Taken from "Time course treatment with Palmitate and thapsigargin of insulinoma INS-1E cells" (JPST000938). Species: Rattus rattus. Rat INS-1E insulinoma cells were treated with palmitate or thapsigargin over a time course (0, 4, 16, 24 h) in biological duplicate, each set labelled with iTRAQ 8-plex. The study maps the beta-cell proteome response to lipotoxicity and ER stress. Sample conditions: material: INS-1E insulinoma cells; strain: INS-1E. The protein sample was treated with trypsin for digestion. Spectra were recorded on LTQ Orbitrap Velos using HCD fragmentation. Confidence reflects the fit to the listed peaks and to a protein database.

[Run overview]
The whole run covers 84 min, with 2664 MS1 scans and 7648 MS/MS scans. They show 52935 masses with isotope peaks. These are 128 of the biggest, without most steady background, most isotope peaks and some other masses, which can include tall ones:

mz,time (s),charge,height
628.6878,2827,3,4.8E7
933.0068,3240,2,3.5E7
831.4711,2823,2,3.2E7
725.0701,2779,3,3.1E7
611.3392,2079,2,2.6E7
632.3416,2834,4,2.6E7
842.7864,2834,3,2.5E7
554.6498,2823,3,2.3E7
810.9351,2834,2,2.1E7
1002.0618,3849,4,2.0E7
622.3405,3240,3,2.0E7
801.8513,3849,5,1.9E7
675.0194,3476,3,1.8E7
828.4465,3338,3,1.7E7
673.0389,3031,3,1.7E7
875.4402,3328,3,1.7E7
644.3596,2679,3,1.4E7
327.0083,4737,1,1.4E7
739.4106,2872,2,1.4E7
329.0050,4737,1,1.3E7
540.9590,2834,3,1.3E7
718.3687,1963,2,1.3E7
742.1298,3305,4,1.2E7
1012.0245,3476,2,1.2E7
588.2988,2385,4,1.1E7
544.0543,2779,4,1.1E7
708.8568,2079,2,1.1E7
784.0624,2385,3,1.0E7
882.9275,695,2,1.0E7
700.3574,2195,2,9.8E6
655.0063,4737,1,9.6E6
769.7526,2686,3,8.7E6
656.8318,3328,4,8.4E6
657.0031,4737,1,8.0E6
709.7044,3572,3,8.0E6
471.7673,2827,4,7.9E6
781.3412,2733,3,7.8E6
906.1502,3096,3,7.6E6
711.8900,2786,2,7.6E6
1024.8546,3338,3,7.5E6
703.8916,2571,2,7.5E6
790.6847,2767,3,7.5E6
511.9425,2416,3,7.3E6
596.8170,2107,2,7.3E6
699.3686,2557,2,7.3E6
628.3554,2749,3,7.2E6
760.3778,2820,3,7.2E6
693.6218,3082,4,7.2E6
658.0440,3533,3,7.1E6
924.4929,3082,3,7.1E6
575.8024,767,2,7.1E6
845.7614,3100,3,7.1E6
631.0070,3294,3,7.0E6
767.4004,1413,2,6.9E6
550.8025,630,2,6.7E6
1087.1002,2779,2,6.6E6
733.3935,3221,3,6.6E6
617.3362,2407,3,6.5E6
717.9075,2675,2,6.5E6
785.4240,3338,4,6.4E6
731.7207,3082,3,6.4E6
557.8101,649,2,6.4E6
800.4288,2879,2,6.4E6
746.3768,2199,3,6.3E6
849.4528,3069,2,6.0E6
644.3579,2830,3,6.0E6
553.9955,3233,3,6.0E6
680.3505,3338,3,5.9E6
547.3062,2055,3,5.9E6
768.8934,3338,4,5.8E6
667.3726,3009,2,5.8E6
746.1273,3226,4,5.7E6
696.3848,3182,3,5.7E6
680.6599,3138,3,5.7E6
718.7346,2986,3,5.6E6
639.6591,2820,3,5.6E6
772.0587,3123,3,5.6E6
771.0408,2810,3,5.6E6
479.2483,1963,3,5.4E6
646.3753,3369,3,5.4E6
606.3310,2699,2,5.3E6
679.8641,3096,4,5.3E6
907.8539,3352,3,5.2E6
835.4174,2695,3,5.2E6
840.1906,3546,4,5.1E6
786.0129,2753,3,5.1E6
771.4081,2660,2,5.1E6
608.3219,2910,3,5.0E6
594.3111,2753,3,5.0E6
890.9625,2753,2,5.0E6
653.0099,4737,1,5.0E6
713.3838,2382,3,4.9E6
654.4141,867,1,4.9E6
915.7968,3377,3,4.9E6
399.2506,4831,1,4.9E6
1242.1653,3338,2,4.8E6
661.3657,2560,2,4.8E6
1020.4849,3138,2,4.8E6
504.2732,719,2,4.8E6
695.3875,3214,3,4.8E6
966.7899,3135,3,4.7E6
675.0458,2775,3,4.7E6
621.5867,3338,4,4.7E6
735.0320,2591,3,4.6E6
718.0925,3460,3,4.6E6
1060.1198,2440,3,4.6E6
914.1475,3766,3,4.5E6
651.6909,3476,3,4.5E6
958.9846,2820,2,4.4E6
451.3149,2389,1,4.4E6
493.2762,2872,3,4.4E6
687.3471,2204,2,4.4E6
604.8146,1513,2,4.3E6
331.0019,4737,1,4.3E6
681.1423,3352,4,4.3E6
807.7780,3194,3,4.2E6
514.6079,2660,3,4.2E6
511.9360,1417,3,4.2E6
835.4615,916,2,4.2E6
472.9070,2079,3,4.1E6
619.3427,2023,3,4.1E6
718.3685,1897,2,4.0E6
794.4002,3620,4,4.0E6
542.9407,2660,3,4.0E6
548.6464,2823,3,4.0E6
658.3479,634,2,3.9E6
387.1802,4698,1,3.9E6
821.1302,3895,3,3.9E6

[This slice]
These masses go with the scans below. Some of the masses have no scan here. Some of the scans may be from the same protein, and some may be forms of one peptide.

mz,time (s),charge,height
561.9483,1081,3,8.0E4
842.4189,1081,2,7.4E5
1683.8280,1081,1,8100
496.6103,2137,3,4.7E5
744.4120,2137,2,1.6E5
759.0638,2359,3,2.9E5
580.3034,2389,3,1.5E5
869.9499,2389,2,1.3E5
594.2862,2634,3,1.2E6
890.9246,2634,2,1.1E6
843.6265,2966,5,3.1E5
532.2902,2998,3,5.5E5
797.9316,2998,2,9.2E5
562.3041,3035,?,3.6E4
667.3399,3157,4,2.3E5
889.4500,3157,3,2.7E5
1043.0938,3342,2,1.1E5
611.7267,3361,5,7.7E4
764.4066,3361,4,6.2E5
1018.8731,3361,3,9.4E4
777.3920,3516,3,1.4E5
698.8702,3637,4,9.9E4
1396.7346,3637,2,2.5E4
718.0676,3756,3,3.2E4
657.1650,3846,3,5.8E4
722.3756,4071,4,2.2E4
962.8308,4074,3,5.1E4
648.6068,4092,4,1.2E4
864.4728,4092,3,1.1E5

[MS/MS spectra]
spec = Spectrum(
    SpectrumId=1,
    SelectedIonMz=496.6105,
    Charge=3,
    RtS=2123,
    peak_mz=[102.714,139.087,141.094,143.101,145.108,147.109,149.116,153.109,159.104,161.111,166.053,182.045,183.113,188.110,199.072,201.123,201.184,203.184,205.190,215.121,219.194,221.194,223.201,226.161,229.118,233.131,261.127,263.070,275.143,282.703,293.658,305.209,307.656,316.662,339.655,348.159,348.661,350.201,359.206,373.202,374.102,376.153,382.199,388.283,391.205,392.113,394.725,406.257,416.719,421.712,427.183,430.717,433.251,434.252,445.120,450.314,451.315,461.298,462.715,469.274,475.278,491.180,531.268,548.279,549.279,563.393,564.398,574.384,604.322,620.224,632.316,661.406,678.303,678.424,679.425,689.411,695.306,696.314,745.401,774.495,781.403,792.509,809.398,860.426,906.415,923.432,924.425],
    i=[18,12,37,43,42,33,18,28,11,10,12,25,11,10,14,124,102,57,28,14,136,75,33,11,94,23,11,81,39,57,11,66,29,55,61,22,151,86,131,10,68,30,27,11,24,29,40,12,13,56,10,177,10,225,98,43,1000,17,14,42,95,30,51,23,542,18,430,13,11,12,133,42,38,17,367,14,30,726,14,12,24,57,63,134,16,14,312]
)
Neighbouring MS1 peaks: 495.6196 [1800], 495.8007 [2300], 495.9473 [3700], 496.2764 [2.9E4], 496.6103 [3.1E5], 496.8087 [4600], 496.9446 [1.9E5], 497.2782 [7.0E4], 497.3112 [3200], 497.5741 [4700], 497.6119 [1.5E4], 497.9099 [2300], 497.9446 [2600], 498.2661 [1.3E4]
Possible peptides:
1) [+304.2054]-EDM[+15.9949]IDIK[+304.2054] (99%)
Identified fragments:
- y1, 451.315
- y1(2+), 226.161
- y2, 564.398
- y2(2+), 282.703
- y3, 679.425
- y4, 792.509
- b1, 434.252
- b2, 549.279
- b3, 696.314
- b4, 809.398
- b5, 924.425
- y3-18, 661.406
- y4-18, 774.495
- b2-18, 531.268
- b3-64, 632.316
- b3-18, 678.303
- b4-64, 745.401
- b5-64, 860.426
- b5-18, 906.415
- a1, 406.257
- a4, 781.403
- precursor-64(3+), 475.278
- internal ID-28, 201.123
- internal ID, 229.118
- internal M[+15.9949]I-28, 233.131
- internal M[+15.9949]I, 261.127
- internal DM[+15.9949], 263.070
- internal DM[+15.9949]I, 376.153
- internal DM[+15.9949]ID, 491.180
- intact tag, 305.209

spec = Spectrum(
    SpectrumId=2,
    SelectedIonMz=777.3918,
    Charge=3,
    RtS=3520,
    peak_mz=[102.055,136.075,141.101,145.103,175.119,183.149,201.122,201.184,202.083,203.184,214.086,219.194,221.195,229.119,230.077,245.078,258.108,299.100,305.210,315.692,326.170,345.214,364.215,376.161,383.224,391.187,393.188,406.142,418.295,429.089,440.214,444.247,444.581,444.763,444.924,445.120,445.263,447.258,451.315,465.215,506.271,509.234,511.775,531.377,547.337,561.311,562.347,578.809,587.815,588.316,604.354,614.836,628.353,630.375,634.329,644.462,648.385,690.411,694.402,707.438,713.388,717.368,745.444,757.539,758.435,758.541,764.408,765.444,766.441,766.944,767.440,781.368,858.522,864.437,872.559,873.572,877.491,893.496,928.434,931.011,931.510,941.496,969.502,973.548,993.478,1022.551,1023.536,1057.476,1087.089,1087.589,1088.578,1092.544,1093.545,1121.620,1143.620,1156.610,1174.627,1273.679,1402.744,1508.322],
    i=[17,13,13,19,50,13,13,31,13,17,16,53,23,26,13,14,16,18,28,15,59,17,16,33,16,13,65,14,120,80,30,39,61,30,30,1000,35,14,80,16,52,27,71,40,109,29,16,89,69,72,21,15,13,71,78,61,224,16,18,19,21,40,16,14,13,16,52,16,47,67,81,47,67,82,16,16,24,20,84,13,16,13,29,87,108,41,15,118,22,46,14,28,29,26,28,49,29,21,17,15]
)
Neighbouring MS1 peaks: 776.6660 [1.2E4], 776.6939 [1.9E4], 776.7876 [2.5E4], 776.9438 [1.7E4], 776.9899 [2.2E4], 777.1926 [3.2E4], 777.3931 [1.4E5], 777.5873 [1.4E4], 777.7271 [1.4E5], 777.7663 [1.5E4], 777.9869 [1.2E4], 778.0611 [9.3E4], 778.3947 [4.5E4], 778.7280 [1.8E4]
Possible peptides:
1) [+304.2054]-LETPLDNSVEFM[+15.9949]QIW[+31.9898]R (90%)
Identified fragments:
- y1, 175.119
- y2, 393.188
- y3, 506.271
- y4, 634.329
- y5, 781.368
- y5(2+), 391.187
- y6, 928.434
- y7, 1057.476
- b1, 418.295
- b2, 547.337
- b3, 648.385
- b4, 745.444
- b5, 858.522
- b6, 973.548
- b7, 1087.589
- b8, 1174.627
- b9, 1273.679
- b10, 1402.744
- y2-17, 376.161
- y5-64, 717.368
- y6-64, 864.437
- y7-64, 993.478
- y8-64, 1092.544
- b3-18, 630.375
- b8-18, 1156.610
- internal PLD, 326.170
- internal PLDN, 440.214
- immonium E, 102.055
- intact tag, 305.210
- b7 isotope, 1088.578
- y8-64 isotope, 1093.545

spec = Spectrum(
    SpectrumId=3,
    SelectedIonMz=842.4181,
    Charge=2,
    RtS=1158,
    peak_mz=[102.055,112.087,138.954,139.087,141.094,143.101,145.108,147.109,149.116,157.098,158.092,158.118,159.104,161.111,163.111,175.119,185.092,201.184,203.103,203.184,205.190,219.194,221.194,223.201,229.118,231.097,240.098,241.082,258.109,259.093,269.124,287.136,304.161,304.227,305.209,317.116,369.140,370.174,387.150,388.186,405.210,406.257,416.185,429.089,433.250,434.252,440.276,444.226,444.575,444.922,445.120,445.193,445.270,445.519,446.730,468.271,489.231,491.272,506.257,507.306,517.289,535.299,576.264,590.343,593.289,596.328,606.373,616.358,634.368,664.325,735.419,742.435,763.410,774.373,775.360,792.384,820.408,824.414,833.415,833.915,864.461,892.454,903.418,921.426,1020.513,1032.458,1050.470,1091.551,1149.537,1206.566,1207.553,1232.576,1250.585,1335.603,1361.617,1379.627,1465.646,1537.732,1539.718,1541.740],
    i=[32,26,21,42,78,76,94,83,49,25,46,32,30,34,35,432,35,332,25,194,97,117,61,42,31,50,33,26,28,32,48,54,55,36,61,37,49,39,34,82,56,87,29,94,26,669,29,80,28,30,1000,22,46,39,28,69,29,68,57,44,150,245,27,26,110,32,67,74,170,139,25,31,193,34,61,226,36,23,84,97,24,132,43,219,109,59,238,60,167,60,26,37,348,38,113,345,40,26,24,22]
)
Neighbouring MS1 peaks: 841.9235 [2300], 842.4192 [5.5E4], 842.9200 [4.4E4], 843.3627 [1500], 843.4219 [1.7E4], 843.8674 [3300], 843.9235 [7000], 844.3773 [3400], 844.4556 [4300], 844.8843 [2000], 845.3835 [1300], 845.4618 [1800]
Possible peptides:
1) [+304.2054]-ETVEEQASTTER (99%)
Identified fragments:
- y1, 175.119
- y2, 304.161
- y3, 405.210
- y4, 506.257
- y5, 593.289
- y6, 664.325
- y7, 792.384
- y8, 921.426
- y9, 1050.470
- y10, 1149.537
- y11, 1250.585
- b1, 434.252
- b2, 535.299
- b3, 634.368
- b4, 763.410
- b5, 892.454
- b6, 1020.513
- b7, 1091.551
- y1-17, 158.092
- y2-17, 287.136
- y3-17, 388.186
- y4-17, 489.231
- y5-17, 576.264
- y7-18, 774.373
- y7-17, 775.360
- y8-18, 903.418
- y9-18, 1032.458
- y11-18, 1232.576
- b2-18, 517.289
- b3-18, 616.358
- a1, 406.257
- a2, 507.306
- a3, 606.373
- a4, 735.419
- a5, 864.461
- precursor-18(2+), 833.415
- internal TT-18, 185.092
- internal TT, 203.103
- internal VE, 229.118
- internal TE, 231.097
- internal EQ-18, 240.098
- internal EE-18, 241.082
- internal EQ, 258.109
- internal EE, 259.093
- internal EEQ-18, 369.140
- internal EEQ, 387.150
- immonium E, 102.055
- immonium R-17, 112.087
- intact tag, 305.209
- precursor-18(2+) isotope, 833.915

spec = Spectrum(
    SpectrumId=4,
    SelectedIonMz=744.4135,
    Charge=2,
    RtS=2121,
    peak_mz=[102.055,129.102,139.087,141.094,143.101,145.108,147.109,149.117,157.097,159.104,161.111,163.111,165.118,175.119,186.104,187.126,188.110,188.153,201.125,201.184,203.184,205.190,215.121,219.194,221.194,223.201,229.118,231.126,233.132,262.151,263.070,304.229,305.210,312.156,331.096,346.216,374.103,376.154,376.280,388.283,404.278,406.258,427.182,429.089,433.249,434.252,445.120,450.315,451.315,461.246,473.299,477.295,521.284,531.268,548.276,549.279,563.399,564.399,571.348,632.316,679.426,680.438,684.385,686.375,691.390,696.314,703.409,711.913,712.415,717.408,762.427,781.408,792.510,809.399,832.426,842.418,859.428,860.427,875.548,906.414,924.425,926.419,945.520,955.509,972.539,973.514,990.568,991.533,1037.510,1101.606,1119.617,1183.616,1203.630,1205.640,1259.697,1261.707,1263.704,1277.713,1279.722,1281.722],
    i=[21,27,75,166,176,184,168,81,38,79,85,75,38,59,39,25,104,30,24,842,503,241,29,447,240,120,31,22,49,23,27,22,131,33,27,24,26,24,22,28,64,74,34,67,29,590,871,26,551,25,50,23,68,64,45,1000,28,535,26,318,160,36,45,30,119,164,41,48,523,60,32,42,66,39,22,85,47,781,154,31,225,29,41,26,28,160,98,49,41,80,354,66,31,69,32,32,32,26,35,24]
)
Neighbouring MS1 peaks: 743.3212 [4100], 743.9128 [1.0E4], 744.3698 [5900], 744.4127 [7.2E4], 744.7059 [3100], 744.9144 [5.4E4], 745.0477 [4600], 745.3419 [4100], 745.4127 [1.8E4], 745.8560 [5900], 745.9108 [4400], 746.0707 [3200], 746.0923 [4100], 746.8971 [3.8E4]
Same neutral mass as scan 1, at another charge and at about the same time. The peaks in common include scan 1's b2, b3, b4, b5, y1, y2, y3 and y4.
Possible peptides:
1) [+304.2054]-EDM[+15.9949]IDIK[+304.2054] (99%)
Identified fragments:
- y1, 451.315
- y2, 564.399
- y3, 679.426
- y4, 792.510
- b1, 434.252
- b2, 549.279
- b3, 696.314
- b4, 809.399
- b5, 924.425
- b6, 1037.510
- y5-64, 875.548
- y6-64, 990.568
- b2-18, 531.268
- b3-64, 632.316
- b5-64, 860.427
- b5-18, 906.414
- b6-64, 973.514
- a1, 406.258
- a2, 521.284
- a4, 781.408
- precursor-64(2+), 712.415
- internal DM[+15.9949]I, 376.154
- immonium E, 102.055
- intact tag, 305.210
- y3 isotope, 680.438

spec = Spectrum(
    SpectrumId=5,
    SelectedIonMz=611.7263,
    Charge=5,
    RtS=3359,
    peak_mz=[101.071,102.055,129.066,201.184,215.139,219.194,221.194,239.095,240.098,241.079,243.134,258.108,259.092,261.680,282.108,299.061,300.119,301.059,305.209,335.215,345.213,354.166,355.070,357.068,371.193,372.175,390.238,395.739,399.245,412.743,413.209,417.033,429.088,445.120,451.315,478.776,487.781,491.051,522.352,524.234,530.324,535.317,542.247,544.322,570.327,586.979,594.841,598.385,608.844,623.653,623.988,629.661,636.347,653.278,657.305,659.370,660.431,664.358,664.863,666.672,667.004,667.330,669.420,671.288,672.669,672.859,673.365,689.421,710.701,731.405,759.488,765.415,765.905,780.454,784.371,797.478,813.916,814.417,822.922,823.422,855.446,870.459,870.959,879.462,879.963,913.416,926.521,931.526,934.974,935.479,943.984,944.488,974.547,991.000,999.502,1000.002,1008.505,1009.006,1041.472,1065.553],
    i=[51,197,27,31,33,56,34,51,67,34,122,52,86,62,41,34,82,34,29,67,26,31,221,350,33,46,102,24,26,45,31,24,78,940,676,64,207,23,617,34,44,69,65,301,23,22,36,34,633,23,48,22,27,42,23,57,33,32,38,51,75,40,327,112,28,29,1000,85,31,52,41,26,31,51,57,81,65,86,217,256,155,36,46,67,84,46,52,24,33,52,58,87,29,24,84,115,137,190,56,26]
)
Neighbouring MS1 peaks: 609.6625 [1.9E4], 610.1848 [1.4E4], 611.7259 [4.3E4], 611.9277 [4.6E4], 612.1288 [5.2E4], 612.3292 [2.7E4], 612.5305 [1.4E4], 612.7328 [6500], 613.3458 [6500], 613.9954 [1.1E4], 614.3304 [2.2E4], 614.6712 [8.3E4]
Possible peptides:
1) [+304.2054]-RIDTPSLEEPSDLEELEQFAK[+304.2054] (99%)
Identified fragments:
- y1, 451.315
- y2, 522.352
- y2(2+), 261.680
- y3, 669.420
- y3(2+), 335.215
- y4, 797.478
- y4(2+), 399.245
- y5, 926.521
- y12(2+), 855.446
- b3, 689.421
- b3(2+), 345.213
- b4(2+), 395.739
- b6, 974.547
- b6(2+), 487.781
- b7(2+), 544.322
- b8(2+), 608.844
- b9(2+), 673.365
- b12(2+), 822.922
- b13(2+), 879.462
- b14(2+), 943.984
- b15(2+), 1008.505
- y4-17, 780.454
- b6-18(2+), 478.776
- b7-18(2+), 535.317
- b9-18(2+), 664.358
- b12-18(2+), 813.916
- b13-18(2+), 870.459
- b14-18(2+), 934.974
- b15-18(2+), 999.502
- internal LE-28, 215.139
- internal EQ-18, 240.098
- internal EE-18, 241.079
- internal LE, 243.134
- internal EQ, 258.108
- internal EE, 259.092
- internal PSD-18, 282.108
- internal PSD, 300.119
- internal LEE-18, 354.166
- internal LEQ, 371.193
- internal LEE, 372.175
- internal PSDLE, 542.247
- internal PSDLEE, 671.288
- immonium Q, 101.071
- immonium E, 102.055
- intact tag, 305.209
- b9-18(2+) isotope, 664.863
- b12-18(2+) isotope, 814.417
- b12(2+) isotope, 823.422
- b13-18(2+) isotope, 870.959
- b13(2+) isotope, 879.963
- b14-18(2+) isotope, 935.479
- b14(2+) isotope, 944.488
- b15-18(2+) isotope, 1000.002
- b15(2+) isotope, 1009.006

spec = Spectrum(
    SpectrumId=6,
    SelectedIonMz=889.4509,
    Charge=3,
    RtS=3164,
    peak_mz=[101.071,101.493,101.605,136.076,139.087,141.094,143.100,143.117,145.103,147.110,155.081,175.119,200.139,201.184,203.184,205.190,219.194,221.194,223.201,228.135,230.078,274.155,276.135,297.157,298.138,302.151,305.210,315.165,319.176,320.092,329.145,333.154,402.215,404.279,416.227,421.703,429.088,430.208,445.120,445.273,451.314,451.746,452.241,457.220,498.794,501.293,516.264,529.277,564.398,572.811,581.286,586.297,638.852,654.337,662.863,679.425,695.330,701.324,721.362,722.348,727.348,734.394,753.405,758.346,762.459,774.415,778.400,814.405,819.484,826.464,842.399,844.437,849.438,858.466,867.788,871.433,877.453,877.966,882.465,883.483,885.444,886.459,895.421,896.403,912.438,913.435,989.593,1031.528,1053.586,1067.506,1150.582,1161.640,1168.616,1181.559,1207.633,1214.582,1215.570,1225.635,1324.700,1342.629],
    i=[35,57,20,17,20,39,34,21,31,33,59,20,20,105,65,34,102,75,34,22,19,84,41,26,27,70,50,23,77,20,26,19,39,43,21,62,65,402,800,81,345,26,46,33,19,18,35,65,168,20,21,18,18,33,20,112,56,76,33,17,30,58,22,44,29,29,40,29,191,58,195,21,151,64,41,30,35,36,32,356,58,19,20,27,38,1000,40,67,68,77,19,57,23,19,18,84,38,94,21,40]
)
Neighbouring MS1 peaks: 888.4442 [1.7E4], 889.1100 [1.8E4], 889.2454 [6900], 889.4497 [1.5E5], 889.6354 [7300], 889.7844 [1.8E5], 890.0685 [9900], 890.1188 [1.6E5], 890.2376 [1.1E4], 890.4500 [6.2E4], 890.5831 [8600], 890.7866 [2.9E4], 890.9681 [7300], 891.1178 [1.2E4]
Possible peptides:
1) [+304.2054]-M[+15.9949]ENFAPGFQVGDGIGM[+15.9949]DLK[+304.2054] (99%)
Identified fragments:
- y1, 451.314
- y2, 564.398
- y3, 679.425
- y4, 826.464
- y5, 883.483
- y7, 1053.586
- y8, 1168.616
- y9, 1225.635
- y10, 1324.700
- y10(2+), 662.863
- y14(2+), 877.453
- b1, 452.241
- b2, 581.286
- b3, 695.330
- b4, 842.399
- b5, 913.435
- b7, 1067.506
- b8, 1214.582
- b9, 1342.629
- y4-64, 762.459
- y5-64, 819.484
- y7-64, 989.593
- y9-64, 1161.640
- y9-18, 1207.633
- y10-17(2+), 654.337
- b4-64, 778.400
- b5-64, 849.438
- b5-18, 895.421
- b5-17, 896.403
- b8-64, 1150.582
- a4, 814.405
- a5, 885.444
- internal PG, 155.081
- internal QV-28, 200.139
- internal QV, 228.135
- internal GDG, 230.078
- internal FQ, 276.135
- internal PGF, 302.151
- internal GM[+15.9949]D, 320.092
- internal VGDG, 329.145
- internal NFA, 333.154
- internal NFAP, 430.208
- internal PGFQV, 529.277
- internal PGFQVG, 586.297
- immonium Q, 101.071
- intact tag, 305.210
- y14(2+) isotope, 877.966
- a5 isotope, 886.459
- b8 isotope, 1215.570

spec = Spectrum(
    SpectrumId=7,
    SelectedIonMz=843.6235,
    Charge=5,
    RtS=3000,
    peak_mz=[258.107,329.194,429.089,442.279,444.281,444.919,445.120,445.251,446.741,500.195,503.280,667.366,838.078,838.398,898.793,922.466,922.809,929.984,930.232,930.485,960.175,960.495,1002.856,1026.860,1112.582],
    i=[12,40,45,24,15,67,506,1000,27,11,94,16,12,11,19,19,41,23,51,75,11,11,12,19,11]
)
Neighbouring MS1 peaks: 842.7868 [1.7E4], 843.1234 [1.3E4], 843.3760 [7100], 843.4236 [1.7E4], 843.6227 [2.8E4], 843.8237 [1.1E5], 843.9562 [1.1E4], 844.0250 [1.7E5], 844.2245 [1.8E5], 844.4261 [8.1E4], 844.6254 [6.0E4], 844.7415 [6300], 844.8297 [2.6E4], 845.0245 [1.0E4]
Possible peptides: unidentified

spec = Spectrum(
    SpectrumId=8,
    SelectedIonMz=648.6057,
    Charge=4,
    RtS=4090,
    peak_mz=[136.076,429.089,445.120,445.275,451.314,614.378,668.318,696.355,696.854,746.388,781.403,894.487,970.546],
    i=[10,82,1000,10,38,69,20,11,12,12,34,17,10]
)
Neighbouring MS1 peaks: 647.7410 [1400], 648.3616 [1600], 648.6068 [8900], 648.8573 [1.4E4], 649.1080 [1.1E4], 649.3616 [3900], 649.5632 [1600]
Possible peptides:
1) [+304.2054]-M[+15.9949]TDLLEEGVTVIENIYK[+304.2054] (90%)
Identified fragments:
- y1, 451.314
- y2, 614.378
- y5, 970.546
- b3, 668.318
- b4, 781.403
- b5, 894.487
- immonium Y, 136.076

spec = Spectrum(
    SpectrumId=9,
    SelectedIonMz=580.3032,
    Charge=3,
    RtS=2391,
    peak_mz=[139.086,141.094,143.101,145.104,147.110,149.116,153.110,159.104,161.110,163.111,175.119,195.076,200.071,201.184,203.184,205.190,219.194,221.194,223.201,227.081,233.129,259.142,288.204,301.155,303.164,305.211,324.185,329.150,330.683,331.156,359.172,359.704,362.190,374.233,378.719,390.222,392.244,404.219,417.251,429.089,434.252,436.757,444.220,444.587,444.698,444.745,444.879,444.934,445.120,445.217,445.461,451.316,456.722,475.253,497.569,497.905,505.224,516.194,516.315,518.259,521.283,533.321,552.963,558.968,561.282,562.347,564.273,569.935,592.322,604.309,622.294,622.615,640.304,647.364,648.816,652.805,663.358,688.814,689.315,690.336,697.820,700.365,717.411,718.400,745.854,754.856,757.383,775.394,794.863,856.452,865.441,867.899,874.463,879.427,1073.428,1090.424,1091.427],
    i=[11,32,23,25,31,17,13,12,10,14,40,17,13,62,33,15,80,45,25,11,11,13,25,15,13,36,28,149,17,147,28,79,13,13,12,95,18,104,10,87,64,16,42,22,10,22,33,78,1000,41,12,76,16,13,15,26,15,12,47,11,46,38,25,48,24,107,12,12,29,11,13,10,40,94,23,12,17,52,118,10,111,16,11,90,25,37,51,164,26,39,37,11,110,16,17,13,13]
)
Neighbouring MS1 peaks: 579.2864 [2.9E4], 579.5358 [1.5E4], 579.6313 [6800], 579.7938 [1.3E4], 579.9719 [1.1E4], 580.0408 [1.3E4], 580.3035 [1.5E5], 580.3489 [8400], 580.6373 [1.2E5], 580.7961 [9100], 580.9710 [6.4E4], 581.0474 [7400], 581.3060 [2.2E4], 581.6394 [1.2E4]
Possible peptides:
1) [+304.2054]-EVNAM[+15.9949]VGSDVELR (99%)
Identified fragments:
- y1, 175.119
- y2, 288.204
- y3, 417.251
- y4, 516.315
- y7, 775.394
- y8, 874.463
- b1, 434.252
- b2, 533.321
- b3, 647.364
- b4, 718.400
- b5, 865.441
- y6-18, 700.365
- y7-18, 757.383
- y8-18, 856.452
- precursor-64(3+), 558.968
- intact tag, 305.211

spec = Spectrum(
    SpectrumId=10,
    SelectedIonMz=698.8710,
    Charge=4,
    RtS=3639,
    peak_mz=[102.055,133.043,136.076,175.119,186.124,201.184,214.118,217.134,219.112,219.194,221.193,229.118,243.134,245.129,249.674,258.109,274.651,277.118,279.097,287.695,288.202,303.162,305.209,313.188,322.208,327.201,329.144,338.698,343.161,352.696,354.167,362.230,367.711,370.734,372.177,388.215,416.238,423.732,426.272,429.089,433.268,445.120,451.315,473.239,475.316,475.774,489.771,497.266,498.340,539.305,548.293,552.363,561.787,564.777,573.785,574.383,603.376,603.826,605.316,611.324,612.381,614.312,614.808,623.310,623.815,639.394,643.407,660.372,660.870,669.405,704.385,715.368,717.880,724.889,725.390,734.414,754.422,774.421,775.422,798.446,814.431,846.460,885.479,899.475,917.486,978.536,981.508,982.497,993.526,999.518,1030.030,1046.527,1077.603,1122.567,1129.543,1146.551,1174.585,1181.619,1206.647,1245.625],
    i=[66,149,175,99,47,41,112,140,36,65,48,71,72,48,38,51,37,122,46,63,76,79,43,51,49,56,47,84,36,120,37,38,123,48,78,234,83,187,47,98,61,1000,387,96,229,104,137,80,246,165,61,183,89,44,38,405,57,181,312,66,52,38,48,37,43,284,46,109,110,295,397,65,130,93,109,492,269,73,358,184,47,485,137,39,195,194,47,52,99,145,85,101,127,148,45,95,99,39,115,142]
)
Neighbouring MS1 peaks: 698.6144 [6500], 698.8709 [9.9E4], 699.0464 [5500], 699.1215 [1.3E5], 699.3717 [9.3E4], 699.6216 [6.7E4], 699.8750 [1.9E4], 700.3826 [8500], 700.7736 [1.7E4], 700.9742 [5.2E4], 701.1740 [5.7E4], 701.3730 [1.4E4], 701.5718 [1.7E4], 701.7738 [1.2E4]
Possible peptides:
1) [+304.2054]-GIVC[+57.0215]PFVEIEVAGAEYDSTK[+304.2054] (99%)
Identified fragments:
- y1, 451.315
- y2, 552.363
- y3, 639.394
- y4, 754.422
- y5, 917.486
- y6, 1046.527
- y8, 1174.585
- y9, 1245.625
- y9(2+), 623.310
- y15(2+), 981.508
- y16(2+), 1030.030
- b1, 362.230
- b2, 475.316
- b3, 574.383
- b4, 734.414
- b6, 978.536
- b7, 1077.603
- b8, 1206.647
- y5-18, 899.475
- y9-18(2+), 614.312
- y9-17(2+), 614.808
- internal GAE, 258.109
- internal AGAE, 329.144
- internal EIE-18, 354.167
- internal EIE, 372.177
- internal PFVE, 473.239
- internal PFVEIE, 715.368
- immonium E, 102.055
- immonium C(cam), 133.043
- immonium Y, 136.076
- intact tag, 305.209
- y9(2+) isotope, 623.815

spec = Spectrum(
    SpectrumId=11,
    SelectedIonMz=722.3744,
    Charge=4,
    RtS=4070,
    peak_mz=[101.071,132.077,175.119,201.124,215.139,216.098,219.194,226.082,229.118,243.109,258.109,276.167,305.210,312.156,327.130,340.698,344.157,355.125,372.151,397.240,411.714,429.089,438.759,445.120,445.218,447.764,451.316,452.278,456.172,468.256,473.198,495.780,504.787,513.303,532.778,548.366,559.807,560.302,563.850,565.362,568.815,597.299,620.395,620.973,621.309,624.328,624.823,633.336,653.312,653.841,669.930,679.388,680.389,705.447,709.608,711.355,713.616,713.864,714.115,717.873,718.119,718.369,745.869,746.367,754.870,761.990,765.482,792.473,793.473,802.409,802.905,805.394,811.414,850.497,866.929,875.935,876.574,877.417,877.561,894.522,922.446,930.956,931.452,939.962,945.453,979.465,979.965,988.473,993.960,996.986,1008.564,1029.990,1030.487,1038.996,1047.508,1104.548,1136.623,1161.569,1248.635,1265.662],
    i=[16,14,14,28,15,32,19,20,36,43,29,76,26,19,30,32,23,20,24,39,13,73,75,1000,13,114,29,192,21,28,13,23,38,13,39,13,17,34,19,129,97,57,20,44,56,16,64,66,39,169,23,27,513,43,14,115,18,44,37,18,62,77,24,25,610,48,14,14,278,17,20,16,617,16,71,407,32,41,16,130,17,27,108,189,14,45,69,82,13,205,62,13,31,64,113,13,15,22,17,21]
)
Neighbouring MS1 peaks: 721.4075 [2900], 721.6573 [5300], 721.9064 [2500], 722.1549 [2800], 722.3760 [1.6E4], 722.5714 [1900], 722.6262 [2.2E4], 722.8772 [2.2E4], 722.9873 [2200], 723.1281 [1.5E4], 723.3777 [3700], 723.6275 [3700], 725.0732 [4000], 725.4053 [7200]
Possible peptides:
1) [+304.2054]-FIDITNQEISDLEEIGFGRETR (99%)
Identified fragments:
- y1, 175.119
- y2, 276.167
- y7(2+), 411.714
- y8(2+), 468.256
- y9(2+), 532.778
- y10(2+), 597.299
- y11(2+), 653.841
- y12(2+), 711.355
- y13(2+), 754.870
- y14(2+), 811.414
- y15(2+), 875.935
- y16(2+), 939.962
- y17(2+), 996.986
- y18(2+), 1047.508
- y20(2+), 1161.569
- b1, 452.278
- b2, 565.362
- b3, 680.389
- b4, 793.473
- b5, 894.522
- b6, 1008.564
- b7, 1136.623
- b8, 1265.662
- y7-17, 805.394
- y13-18(2+), 745.869
- y14-18(2+), 802.409
- y14-17(2+), 802.905
- y15-18(2+), 866.929
- y16-18(2+), 930.956
- y16-17(2+), 931.452
- y17-17(2+), 988.473
- y18-17(2+), 1038.996
- b8-17, 1248.635
- a4, 765.482
- precursor-18(4+), 717.873
- precursor-17(4+), 718.119
- internal IS, 201.124
- internal IT, 215.139
- internal TN, 216.098
- internal ID, 229.118
- internal NQ, 243.109
- internal QE, 258.109
- internal TNQ, 344.157
- internal NQE, 372.151
- internal TNQE, 473.198
- immonium Q, 101.071
- intact tag, 305.210
- precursor-17(4+) isotope, 718.369
- y13-18(2+) isotope, 746.367

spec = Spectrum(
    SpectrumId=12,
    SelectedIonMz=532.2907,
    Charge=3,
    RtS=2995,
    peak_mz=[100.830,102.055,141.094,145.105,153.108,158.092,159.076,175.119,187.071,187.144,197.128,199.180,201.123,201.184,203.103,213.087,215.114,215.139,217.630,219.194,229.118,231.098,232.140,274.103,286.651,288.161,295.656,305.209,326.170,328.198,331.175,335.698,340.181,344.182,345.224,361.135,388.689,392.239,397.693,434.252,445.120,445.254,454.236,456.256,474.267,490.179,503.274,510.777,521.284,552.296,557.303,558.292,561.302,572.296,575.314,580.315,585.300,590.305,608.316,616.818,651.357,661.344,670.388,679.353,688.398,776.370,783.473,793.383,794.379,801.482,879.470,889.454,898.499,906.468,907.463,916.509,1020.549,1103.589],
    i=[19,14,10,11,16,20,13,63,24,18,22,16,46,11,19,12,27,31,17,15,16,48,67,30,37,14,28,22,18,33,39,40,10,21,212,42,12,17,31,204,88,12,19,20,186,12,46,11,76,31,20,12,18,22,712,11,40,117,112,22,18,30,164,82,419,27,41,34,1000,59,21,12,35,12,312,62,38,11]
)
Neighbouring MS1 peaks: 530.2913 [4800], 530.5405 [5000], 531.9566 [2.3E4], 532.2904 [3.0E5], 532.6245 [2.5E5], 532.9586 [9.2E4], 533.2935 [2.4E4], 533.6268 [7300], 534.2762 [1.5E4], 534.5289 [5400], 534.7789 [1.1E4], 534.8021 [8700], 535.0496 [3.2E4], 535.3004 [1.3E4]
Possible peptides:
1) [+304.2054]-ESSADILTEIGR (99%)
Identified fragments:
- y1, 175.119
- y2, 232.140
- y3, 345.224
- y4, 474.267
- y5, 575.314
- y5(2+), 288.161
- y6, 688.398
- y7, 801.482
- y8, 916.509
- b1, 434.252
- b2, 521.284
- b3, 608.316
- b4, 679.353
- b5, 794.379
- b6, 907.463
- b7, 1020.549
- y1-17, 158.092
- y2-17, 215.114
- y3-17, 328.198
- y4-18, 456.256
- y5-18, 557.303
- y5-17, 558.292
- y6-18, 670.388
- y6-18(2+), 335.698
- y7-18, 783.473
- y7-18(2+), 392.239
- y8-18, 898.499
- b2-18, 503.274
- b3-18, 590.305
- b4-18, 661.344
- b5-18, 776.370
- b6-18, 889.454
- b8-18, 1103.589
- a4, 651.357
- a6, 879.470
- internal SA, 159.076
- internal AD, 187.071
- internal LT-28, 187.144
- internal LT-18, 197.128
- internal DI-28, 201.123
- internal TE-28, 203.103
- internal TE-18, 213.087
- internal LT, 215.139
- internal DI, 229.118
- internal TE, 231.098
- internal SAD, 274.103
- internal LTE-18, 326.170
- internal LTE, 344.182
- internal SSAD, 361.135
- immonium E, 102.055
- intact tag, 305.209

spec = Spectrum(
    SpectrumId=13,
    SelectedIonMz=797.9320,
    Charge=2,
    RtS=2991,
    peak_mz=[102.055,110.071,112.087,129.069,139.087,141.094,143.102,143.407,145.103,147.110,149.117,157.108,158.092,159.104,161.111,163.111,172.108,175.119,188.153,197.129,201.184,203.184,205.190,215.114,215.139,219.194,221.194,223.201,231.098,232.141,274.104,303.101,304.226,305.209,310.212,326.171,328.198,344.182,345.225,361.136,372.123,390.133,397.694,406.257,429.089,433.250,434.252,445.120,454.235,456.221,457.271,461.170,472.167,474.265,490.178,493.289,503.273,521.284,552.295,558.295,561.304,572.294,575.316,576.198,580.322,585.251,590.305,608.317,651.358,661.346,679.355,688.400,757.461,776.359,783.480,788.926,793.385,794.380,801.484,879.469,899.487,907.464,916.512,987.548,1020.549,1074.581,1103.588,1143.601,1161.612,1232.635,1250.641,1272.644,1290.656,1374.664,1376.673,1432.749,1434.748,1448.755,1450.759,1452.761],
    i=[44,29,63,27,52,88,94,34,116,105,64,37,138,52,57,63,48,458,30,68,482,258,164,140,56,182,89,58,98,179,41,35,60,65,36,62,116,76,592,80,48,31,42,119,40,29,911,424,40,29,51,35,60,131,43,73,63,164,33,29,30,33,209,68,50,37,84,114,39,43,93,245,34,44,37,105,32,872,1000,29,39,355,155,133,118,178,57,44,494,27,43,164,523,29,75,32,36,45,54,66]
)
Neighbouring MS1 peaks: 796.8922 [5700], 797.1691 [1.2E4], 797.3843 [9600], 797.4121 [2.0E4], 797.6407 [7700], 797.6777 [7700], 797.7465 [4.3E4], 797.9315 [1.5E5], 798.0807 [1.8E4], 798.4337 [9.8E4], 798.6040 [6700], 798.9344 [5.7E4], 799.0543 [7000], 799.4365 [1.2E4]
The same neutral mass as scan 12, at another charge and at about the same time. Shared peaks include that scan's y1, y2, y3, y4, y5, y6, y7 and y8.
Possible peptides:
1) [+304.2054]-ESSADILTEIGR (99%)
Identified fragments:
- y1, 175.119
- y2, 232.141
- y3, 345.225
- y4, 474.265
- y5, 575.316
- y6, 688.400
- y7, 801.484
- y8, 916.512
- y9, 987.548
- y10, 1074.581
- y11, 1161.612
- b1, 434.252
- b2, 521.284
- b3, 608.317
- b4, 679.355
- b5, 794.380
- b6, 907.464
- b7, 1020.549
- b9, 1250.641
- y1-18, 157.108
- y1-17, 158.092
- y2-17, 215.114
- y3-17, 328.198
- y7-18, 783.480
- y8-17, 899.487
- y11-18, 1143.601
- b2-18, 503.273
- b3-18, 590.305
- b4-18, 661.346
- b8-18, 1103.588
- b9-18, 1232.635
- a1, 406.257
- a2, 493.289
- a3, 580.322
- a4, 651.358
- a6, 879.469
- precursor-18(2+), 788.926
- internal LT-18, 197.129
- internal LT, 215.139
- internal TE, 231.098
- internal SAD, 274.104
- internal LTE-18, 326.171
- internal LTE, 344.182
- internal SSAD, 361.136
- internal ILTE, 457.271
- immonium E, 102.055
- immonium R-17, 112.087
- intact tag, 305.209

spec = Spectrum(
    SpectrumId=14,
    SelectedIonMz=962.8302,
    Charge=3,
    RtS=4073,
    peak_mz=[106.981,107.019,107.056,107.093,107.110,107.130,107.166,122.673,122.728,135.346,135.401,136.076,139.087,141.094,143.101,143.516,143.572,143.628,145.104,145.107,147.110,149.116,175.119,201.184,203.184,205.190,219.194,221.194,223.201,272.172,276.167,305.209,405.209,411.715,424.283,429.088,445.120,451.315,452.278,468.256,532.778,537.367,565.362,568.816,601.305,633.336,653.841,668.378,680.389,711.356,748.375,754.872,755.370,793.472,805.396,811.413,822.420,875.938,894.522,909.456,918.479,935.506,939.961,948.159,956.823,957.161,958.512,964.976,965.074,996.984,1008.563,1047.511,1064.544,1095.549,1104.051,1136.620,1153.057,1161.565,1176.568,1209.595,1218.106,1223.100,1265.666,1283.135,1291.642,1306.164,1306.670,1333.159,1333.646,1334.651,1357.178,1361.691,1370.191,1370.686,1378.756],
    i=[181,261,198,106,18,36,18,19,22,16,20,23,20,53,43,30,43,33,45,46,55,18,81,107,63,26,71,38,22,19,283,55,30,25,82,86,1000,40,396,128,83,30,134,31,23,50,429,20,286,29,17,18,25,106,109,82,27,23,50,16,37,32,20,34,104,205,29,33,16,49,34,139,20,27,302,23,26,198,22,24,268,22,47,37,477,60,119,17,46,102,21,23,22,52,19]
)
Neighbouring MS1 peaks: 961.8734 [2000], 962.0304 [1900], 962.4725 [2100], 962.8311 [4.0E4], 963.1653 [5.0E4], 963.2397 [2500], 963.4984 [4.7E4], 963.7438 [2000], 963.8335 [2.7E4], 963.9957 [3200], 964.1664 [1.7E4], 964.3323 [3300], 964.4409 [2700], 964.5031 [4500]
The same neutral mass as scan 11, at another charge and at about the same time. The peaks in common include that scan's y12(2+), y13(2+), y14(2+), y15(2+), y16(2+), y17(2+), y18(2+) and y20(2+).
Possible peptides:
1) [+304.2054]-FIDITNQEISDLEEIGFGRETR (99%)
Identified fragments:
- y1, 175.119
- y2, 276.167
- y3, 405.209
- y7, 822.420
- y7(2+), 411.715
- y8, 935.506
- y8(2+), 468.256
- y9, 1064.544
- y9(2+), 532.778
- y11, 1306.670
- y11(2+), 653.841
- y12(2+), 711.356
- y13(2+), 754.872
- y14(2+), 811.413
- y15(2+), 875.938
- y16(2+), 939.961
- y17(2+), 996.984
- y18(2+), 1047.511
- y19(2+), 1104.051
- y20(2+), 1161.565
- y21(2+), 1218.106
- b1, 452.278
- b2, 565.362
- b3, 680.389
- b4, 793.472
- b5, 894.522
- b6, 1008.563
- b7, 1136.620
- b8, 1265.666
- b9, 1378.756
- b20(2+), 1306.164
- y5-17, 601.305
- y6-17, 748.375
- y7-17, 805.396
- y8-17, 918.479
- y10-17, 1176.568
- y20-17(2+), 1153.057
- y21-17(2+), 1209.595
- a1, 424.283
- a2, 537.367
- precursor-18(3+), 956.823
- precursor-17(3+), 957.161
- intact tag, 305.209
- y13(2+) isotope, 755.370

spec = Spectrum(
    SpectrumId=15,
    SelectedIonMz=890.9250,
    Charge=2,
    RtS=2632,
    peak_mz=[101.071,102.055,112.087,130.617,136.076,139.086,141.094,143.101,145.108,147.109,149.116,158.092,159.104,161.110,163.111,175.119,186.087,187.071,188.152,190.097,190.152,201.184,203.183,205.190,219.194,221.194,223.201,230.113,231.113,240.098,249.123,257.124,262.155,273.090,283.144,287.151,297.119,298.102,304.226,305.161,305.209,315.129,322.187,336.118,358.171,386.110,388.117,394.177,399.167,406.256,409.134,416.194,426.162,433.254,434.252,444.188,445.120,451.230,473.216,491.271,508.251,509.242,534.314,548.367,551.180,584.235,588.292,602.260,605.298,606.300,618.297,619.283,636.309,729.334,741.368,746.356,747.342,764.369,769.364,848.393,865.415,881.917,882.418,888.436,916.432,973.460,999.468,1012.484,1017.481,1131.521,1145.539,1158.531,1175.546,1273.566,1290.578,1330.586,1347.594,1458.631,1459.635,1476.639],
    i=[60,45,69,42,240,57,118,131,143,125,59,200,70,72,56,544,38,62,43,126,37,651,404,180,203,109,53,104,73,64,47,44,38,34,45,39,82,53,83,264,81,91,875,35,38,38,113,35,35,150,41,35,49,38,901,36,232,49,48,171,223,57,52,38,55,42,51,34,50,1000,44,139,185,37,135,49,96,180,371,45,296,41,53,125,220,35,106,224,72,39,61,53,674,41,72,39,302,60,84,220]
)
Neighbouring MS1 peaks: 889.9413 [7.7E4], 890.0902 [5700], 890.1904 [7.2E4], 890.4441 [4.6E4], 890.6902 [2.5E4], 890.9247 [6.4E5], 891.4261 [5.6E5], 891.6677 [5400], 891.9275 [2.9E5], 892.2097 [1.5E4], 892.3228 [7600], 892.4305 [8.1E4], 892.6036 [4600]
Possible peptides:
1) [+304.2054]-EGDYFTQQGEFR (99%)
Identified fragments:
- y1, 175.119
- y2, 322.187
- y3, 451.230
- y4, 508.251
- y5, 636.309
- y6, 764.369
- y7, 865.415
- y8, 1012.484
- y9, 1175.546
- y10, 1290.578
- y11, 1347.594
- b1, 434.252
- b2, 491.271
- b3, 606.300
- b4, 769.364
- b5, 916.432
- b6, 1017.481
- b7, 1145.539
- y1-17, 158.092
- y2-17, 305.161
- y5-18, 618.297
- y5-17, 619.283
- y6-18, 746.356
- y6-17, 747.342
- y7-17, 848.393
- y9-17, 1158.531
- b6-18, 999.468
- a1, 406.256
- a4, 741.368
- a5, 888.436
- precursor-18(2+), 881.917
- precursor-17(2+), 882.418
- internal QG, 186.087
- internal GE, 187.071
- internal TQ, 230.113
- internal FT-18, 231.113
- internal FT, 249.123
- internal QQ, 257.124
- internal QGE-18, 297.119
- internal QGE, 315.129
- internal GDY, 336.118
- internal TQQ, 358.171
- internal DYF, 426.162
- immonium Q, 101.071
- immonium E, 102.055
- immonium R-17, 112.087
- immonium Y, 136.076
- intact tag, 305.209

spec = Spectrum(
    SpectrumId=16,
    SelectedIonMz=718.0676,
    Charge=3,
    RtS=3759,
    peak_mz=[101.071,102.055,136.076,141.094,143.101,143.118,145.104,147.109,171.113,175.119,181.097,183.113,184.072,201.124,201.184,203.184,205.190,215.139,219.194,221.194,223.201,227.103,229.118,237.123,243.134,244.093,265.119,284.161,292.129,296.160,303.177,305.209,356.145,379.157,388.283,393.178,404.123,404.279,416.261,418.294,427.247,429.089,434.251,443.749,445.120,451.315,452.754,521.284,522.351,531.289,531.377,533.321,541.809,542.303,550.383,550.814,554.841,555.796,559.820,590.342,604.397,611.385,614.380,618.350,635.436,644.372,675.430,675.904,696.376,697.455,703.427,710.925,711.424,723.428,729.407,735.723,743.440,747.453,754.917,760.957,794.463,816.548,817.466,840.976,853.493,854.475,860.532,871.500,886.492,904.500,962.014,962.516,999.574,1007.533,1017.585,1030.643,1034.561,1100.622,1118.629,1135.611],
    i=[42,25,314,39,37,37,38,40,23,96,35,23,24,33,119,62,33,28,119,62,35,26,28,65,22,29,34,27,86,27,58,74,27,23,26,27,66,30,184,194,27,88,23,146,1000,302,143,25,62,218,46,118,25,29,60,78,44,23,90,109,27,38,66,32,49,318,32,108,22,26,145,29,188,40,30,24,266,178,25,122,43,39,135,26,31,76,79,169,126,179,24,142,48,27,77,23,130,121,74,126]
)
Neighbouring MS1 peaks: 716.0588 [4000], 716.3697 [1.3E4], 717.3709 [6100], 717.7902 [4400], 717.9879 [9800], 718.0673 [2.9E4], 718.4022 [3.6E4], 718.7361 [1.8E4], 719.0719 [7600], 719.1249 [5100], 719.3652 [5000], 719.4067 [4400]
Possible peptides:
1) [+304.2054]-LDGLNSLTYQVLDIQR (99%)
Identified fragments:
- y1, 175.119
- y2, 303.177
- y3, 416.261
- y4, 531.289
- y5, 644.372
- y6, 743.440
- y7, 871.500
- y8, 1034.561
- y9, 1135.611
- b1, 418.294
- b2, 533.321
- b3, 590.342
- b4, 703.427
- b5, 817.466
- b6, 904.500
- b7, 1017.585
- b8, 1118.629
- y7-18, 853.493
- y7-17, 854.475
- y7-18(2+), 427.247
- b6-18, 886.492
- b7-18, 999.574
- b8-18, 1100.622
- a4, 675.430
- internal TYQ, 393.178
- immonium Q, 101.071
- immonium Y, 136.076
- intact tag, 305.209

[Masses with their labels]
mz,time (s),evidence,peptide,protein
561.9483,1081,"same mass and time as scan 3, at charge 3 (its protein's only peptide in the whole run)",[+304.2054]-ETVEEQASTTER,Cul4b (rests on one peptide)
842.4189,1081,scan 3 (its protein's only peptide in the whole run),[+304.2054]-ETVEEQASTTER,Cul4b (rests on one peptide)
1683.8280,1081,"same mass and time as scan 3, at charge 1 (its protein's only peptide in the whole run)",[+304.2054]-ETVEEQASTTER,Cul4b (rests on one peptide)
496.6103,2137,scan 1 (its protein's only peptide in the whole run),[+304.2054]-EDM[+15.9949]IDIK[+304.2054],Rab6a (rests on one peptide)
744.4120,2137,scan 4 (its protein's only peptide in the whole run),[+304.2054]-EDM[+15.9949]IDIK[+304.2054],Rab6a (rests on one peptide)
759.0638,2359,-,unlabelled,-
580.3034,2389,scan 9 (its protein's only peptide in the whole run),[+304.2054]-EVNAM[+15.9949]VGSDVELR,Icoslg (rests on one peptide)
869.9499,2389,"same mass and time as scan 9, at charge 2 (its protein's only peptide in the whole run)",[+304.2054]-EVNAM[+15.9949]VGSDVELR,Icoslg (rests on one peptide)
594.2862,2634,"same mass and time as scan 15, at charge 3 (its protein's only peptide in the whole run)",[+304.2054]-EGDYFTQQGEFR,Stt3b (rests on one peptide)
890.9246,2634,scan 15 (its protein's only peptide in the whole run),[+304.2054]-EGDYFTQQGEFR,Stt3b (rests on one peptide)
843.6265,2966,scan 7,unlabelled,-
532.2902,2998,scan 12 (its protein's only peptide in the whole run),[+304.2054]-ESSADILTEIGR,Tmem109 (rests on one peptide)
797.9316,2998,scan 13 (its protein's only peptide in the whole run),[+304.2054]-ESSADILTEIGR,Tmem109 (rests on one peptide)
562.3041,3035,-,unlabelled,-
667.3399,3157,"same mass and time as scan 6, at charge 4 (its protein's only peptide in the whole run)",[+304.2054]-M[+15.9949]ENFAPGFQVGDGIGM[+15.9949]DLK[+304.2054],Riok3 (rests on one peptide)
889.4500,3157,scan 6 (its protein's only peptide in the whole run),[+304.2054]-M[+15.9949]ENFAPGFQVGDGIGM[+15.9949]DLK[+304.2054],Riok3 (rests on one peptide)
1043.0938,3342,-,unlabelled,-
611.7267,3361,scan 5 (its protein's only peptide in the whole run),[+304.2054]-RIDTPSLEEPSDLEELEQFAK[+304.2054],Pou2f1 (rests on one peptide)
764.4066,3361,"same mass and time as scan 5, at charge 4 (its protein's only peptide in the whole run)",[+304.2054]-RIDTPSLEEPSDLEELEQFAK[+304.2054],Pou2f1 (rests on one peptide)
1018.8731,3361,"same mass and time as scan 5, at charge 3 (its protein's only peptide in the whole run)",[+304.2054]-RIDTPSLEEPSDLEELEQFAK[+304.2054],Pou2f1 (rests on one peptide)
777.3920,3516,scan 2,[+304.2054]-LETPLDNSVEFM[+15.9949]QIW[+31.9898]R,Scgn
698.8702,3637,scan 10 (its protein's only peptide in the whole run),[+304.2054]-GIVC[+57.0215]PFVEIEVAGAEYDSTK[+304.2054],Plcg1 (rests on one peptide)
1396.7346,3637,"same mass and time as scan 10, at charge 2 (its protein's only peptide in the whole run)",[+304.2054]-GIVC[+57.0215]PFVEIEVAGAEYDSTK[+304.2054],Plcg1 (rests on one peptide)
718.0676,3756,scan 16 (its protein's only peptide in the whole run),[+304.2054]-LDGLNSLTYQVLDIQR,beta1-4GT (rests on one peptide)
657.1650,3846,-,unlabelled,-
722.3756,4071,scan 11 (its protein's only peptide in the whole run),[+304.2054]-FIDITNQEISDLEEIGFGRETR,Crybg3 (rests on one peptide)
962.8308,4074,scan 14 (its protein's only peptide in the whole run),[+304.2054]-FIDITNQEISDLEEIGFGRETR,Crybg3 (rests on one peptide)
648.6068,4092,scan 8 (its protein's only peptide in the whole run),[+304.2054]-M[+15.9949]TDLLEEGVTVIENIYK[+304.2054],Stxbp3 (rests on one peptide)
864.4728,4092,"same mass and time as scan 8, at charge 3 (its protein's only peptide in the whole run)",[+304.2054]-M[+15.9949]TDLLEEGVTVIENIYK[+304.2054],Stxbp3 (rests on one peptide)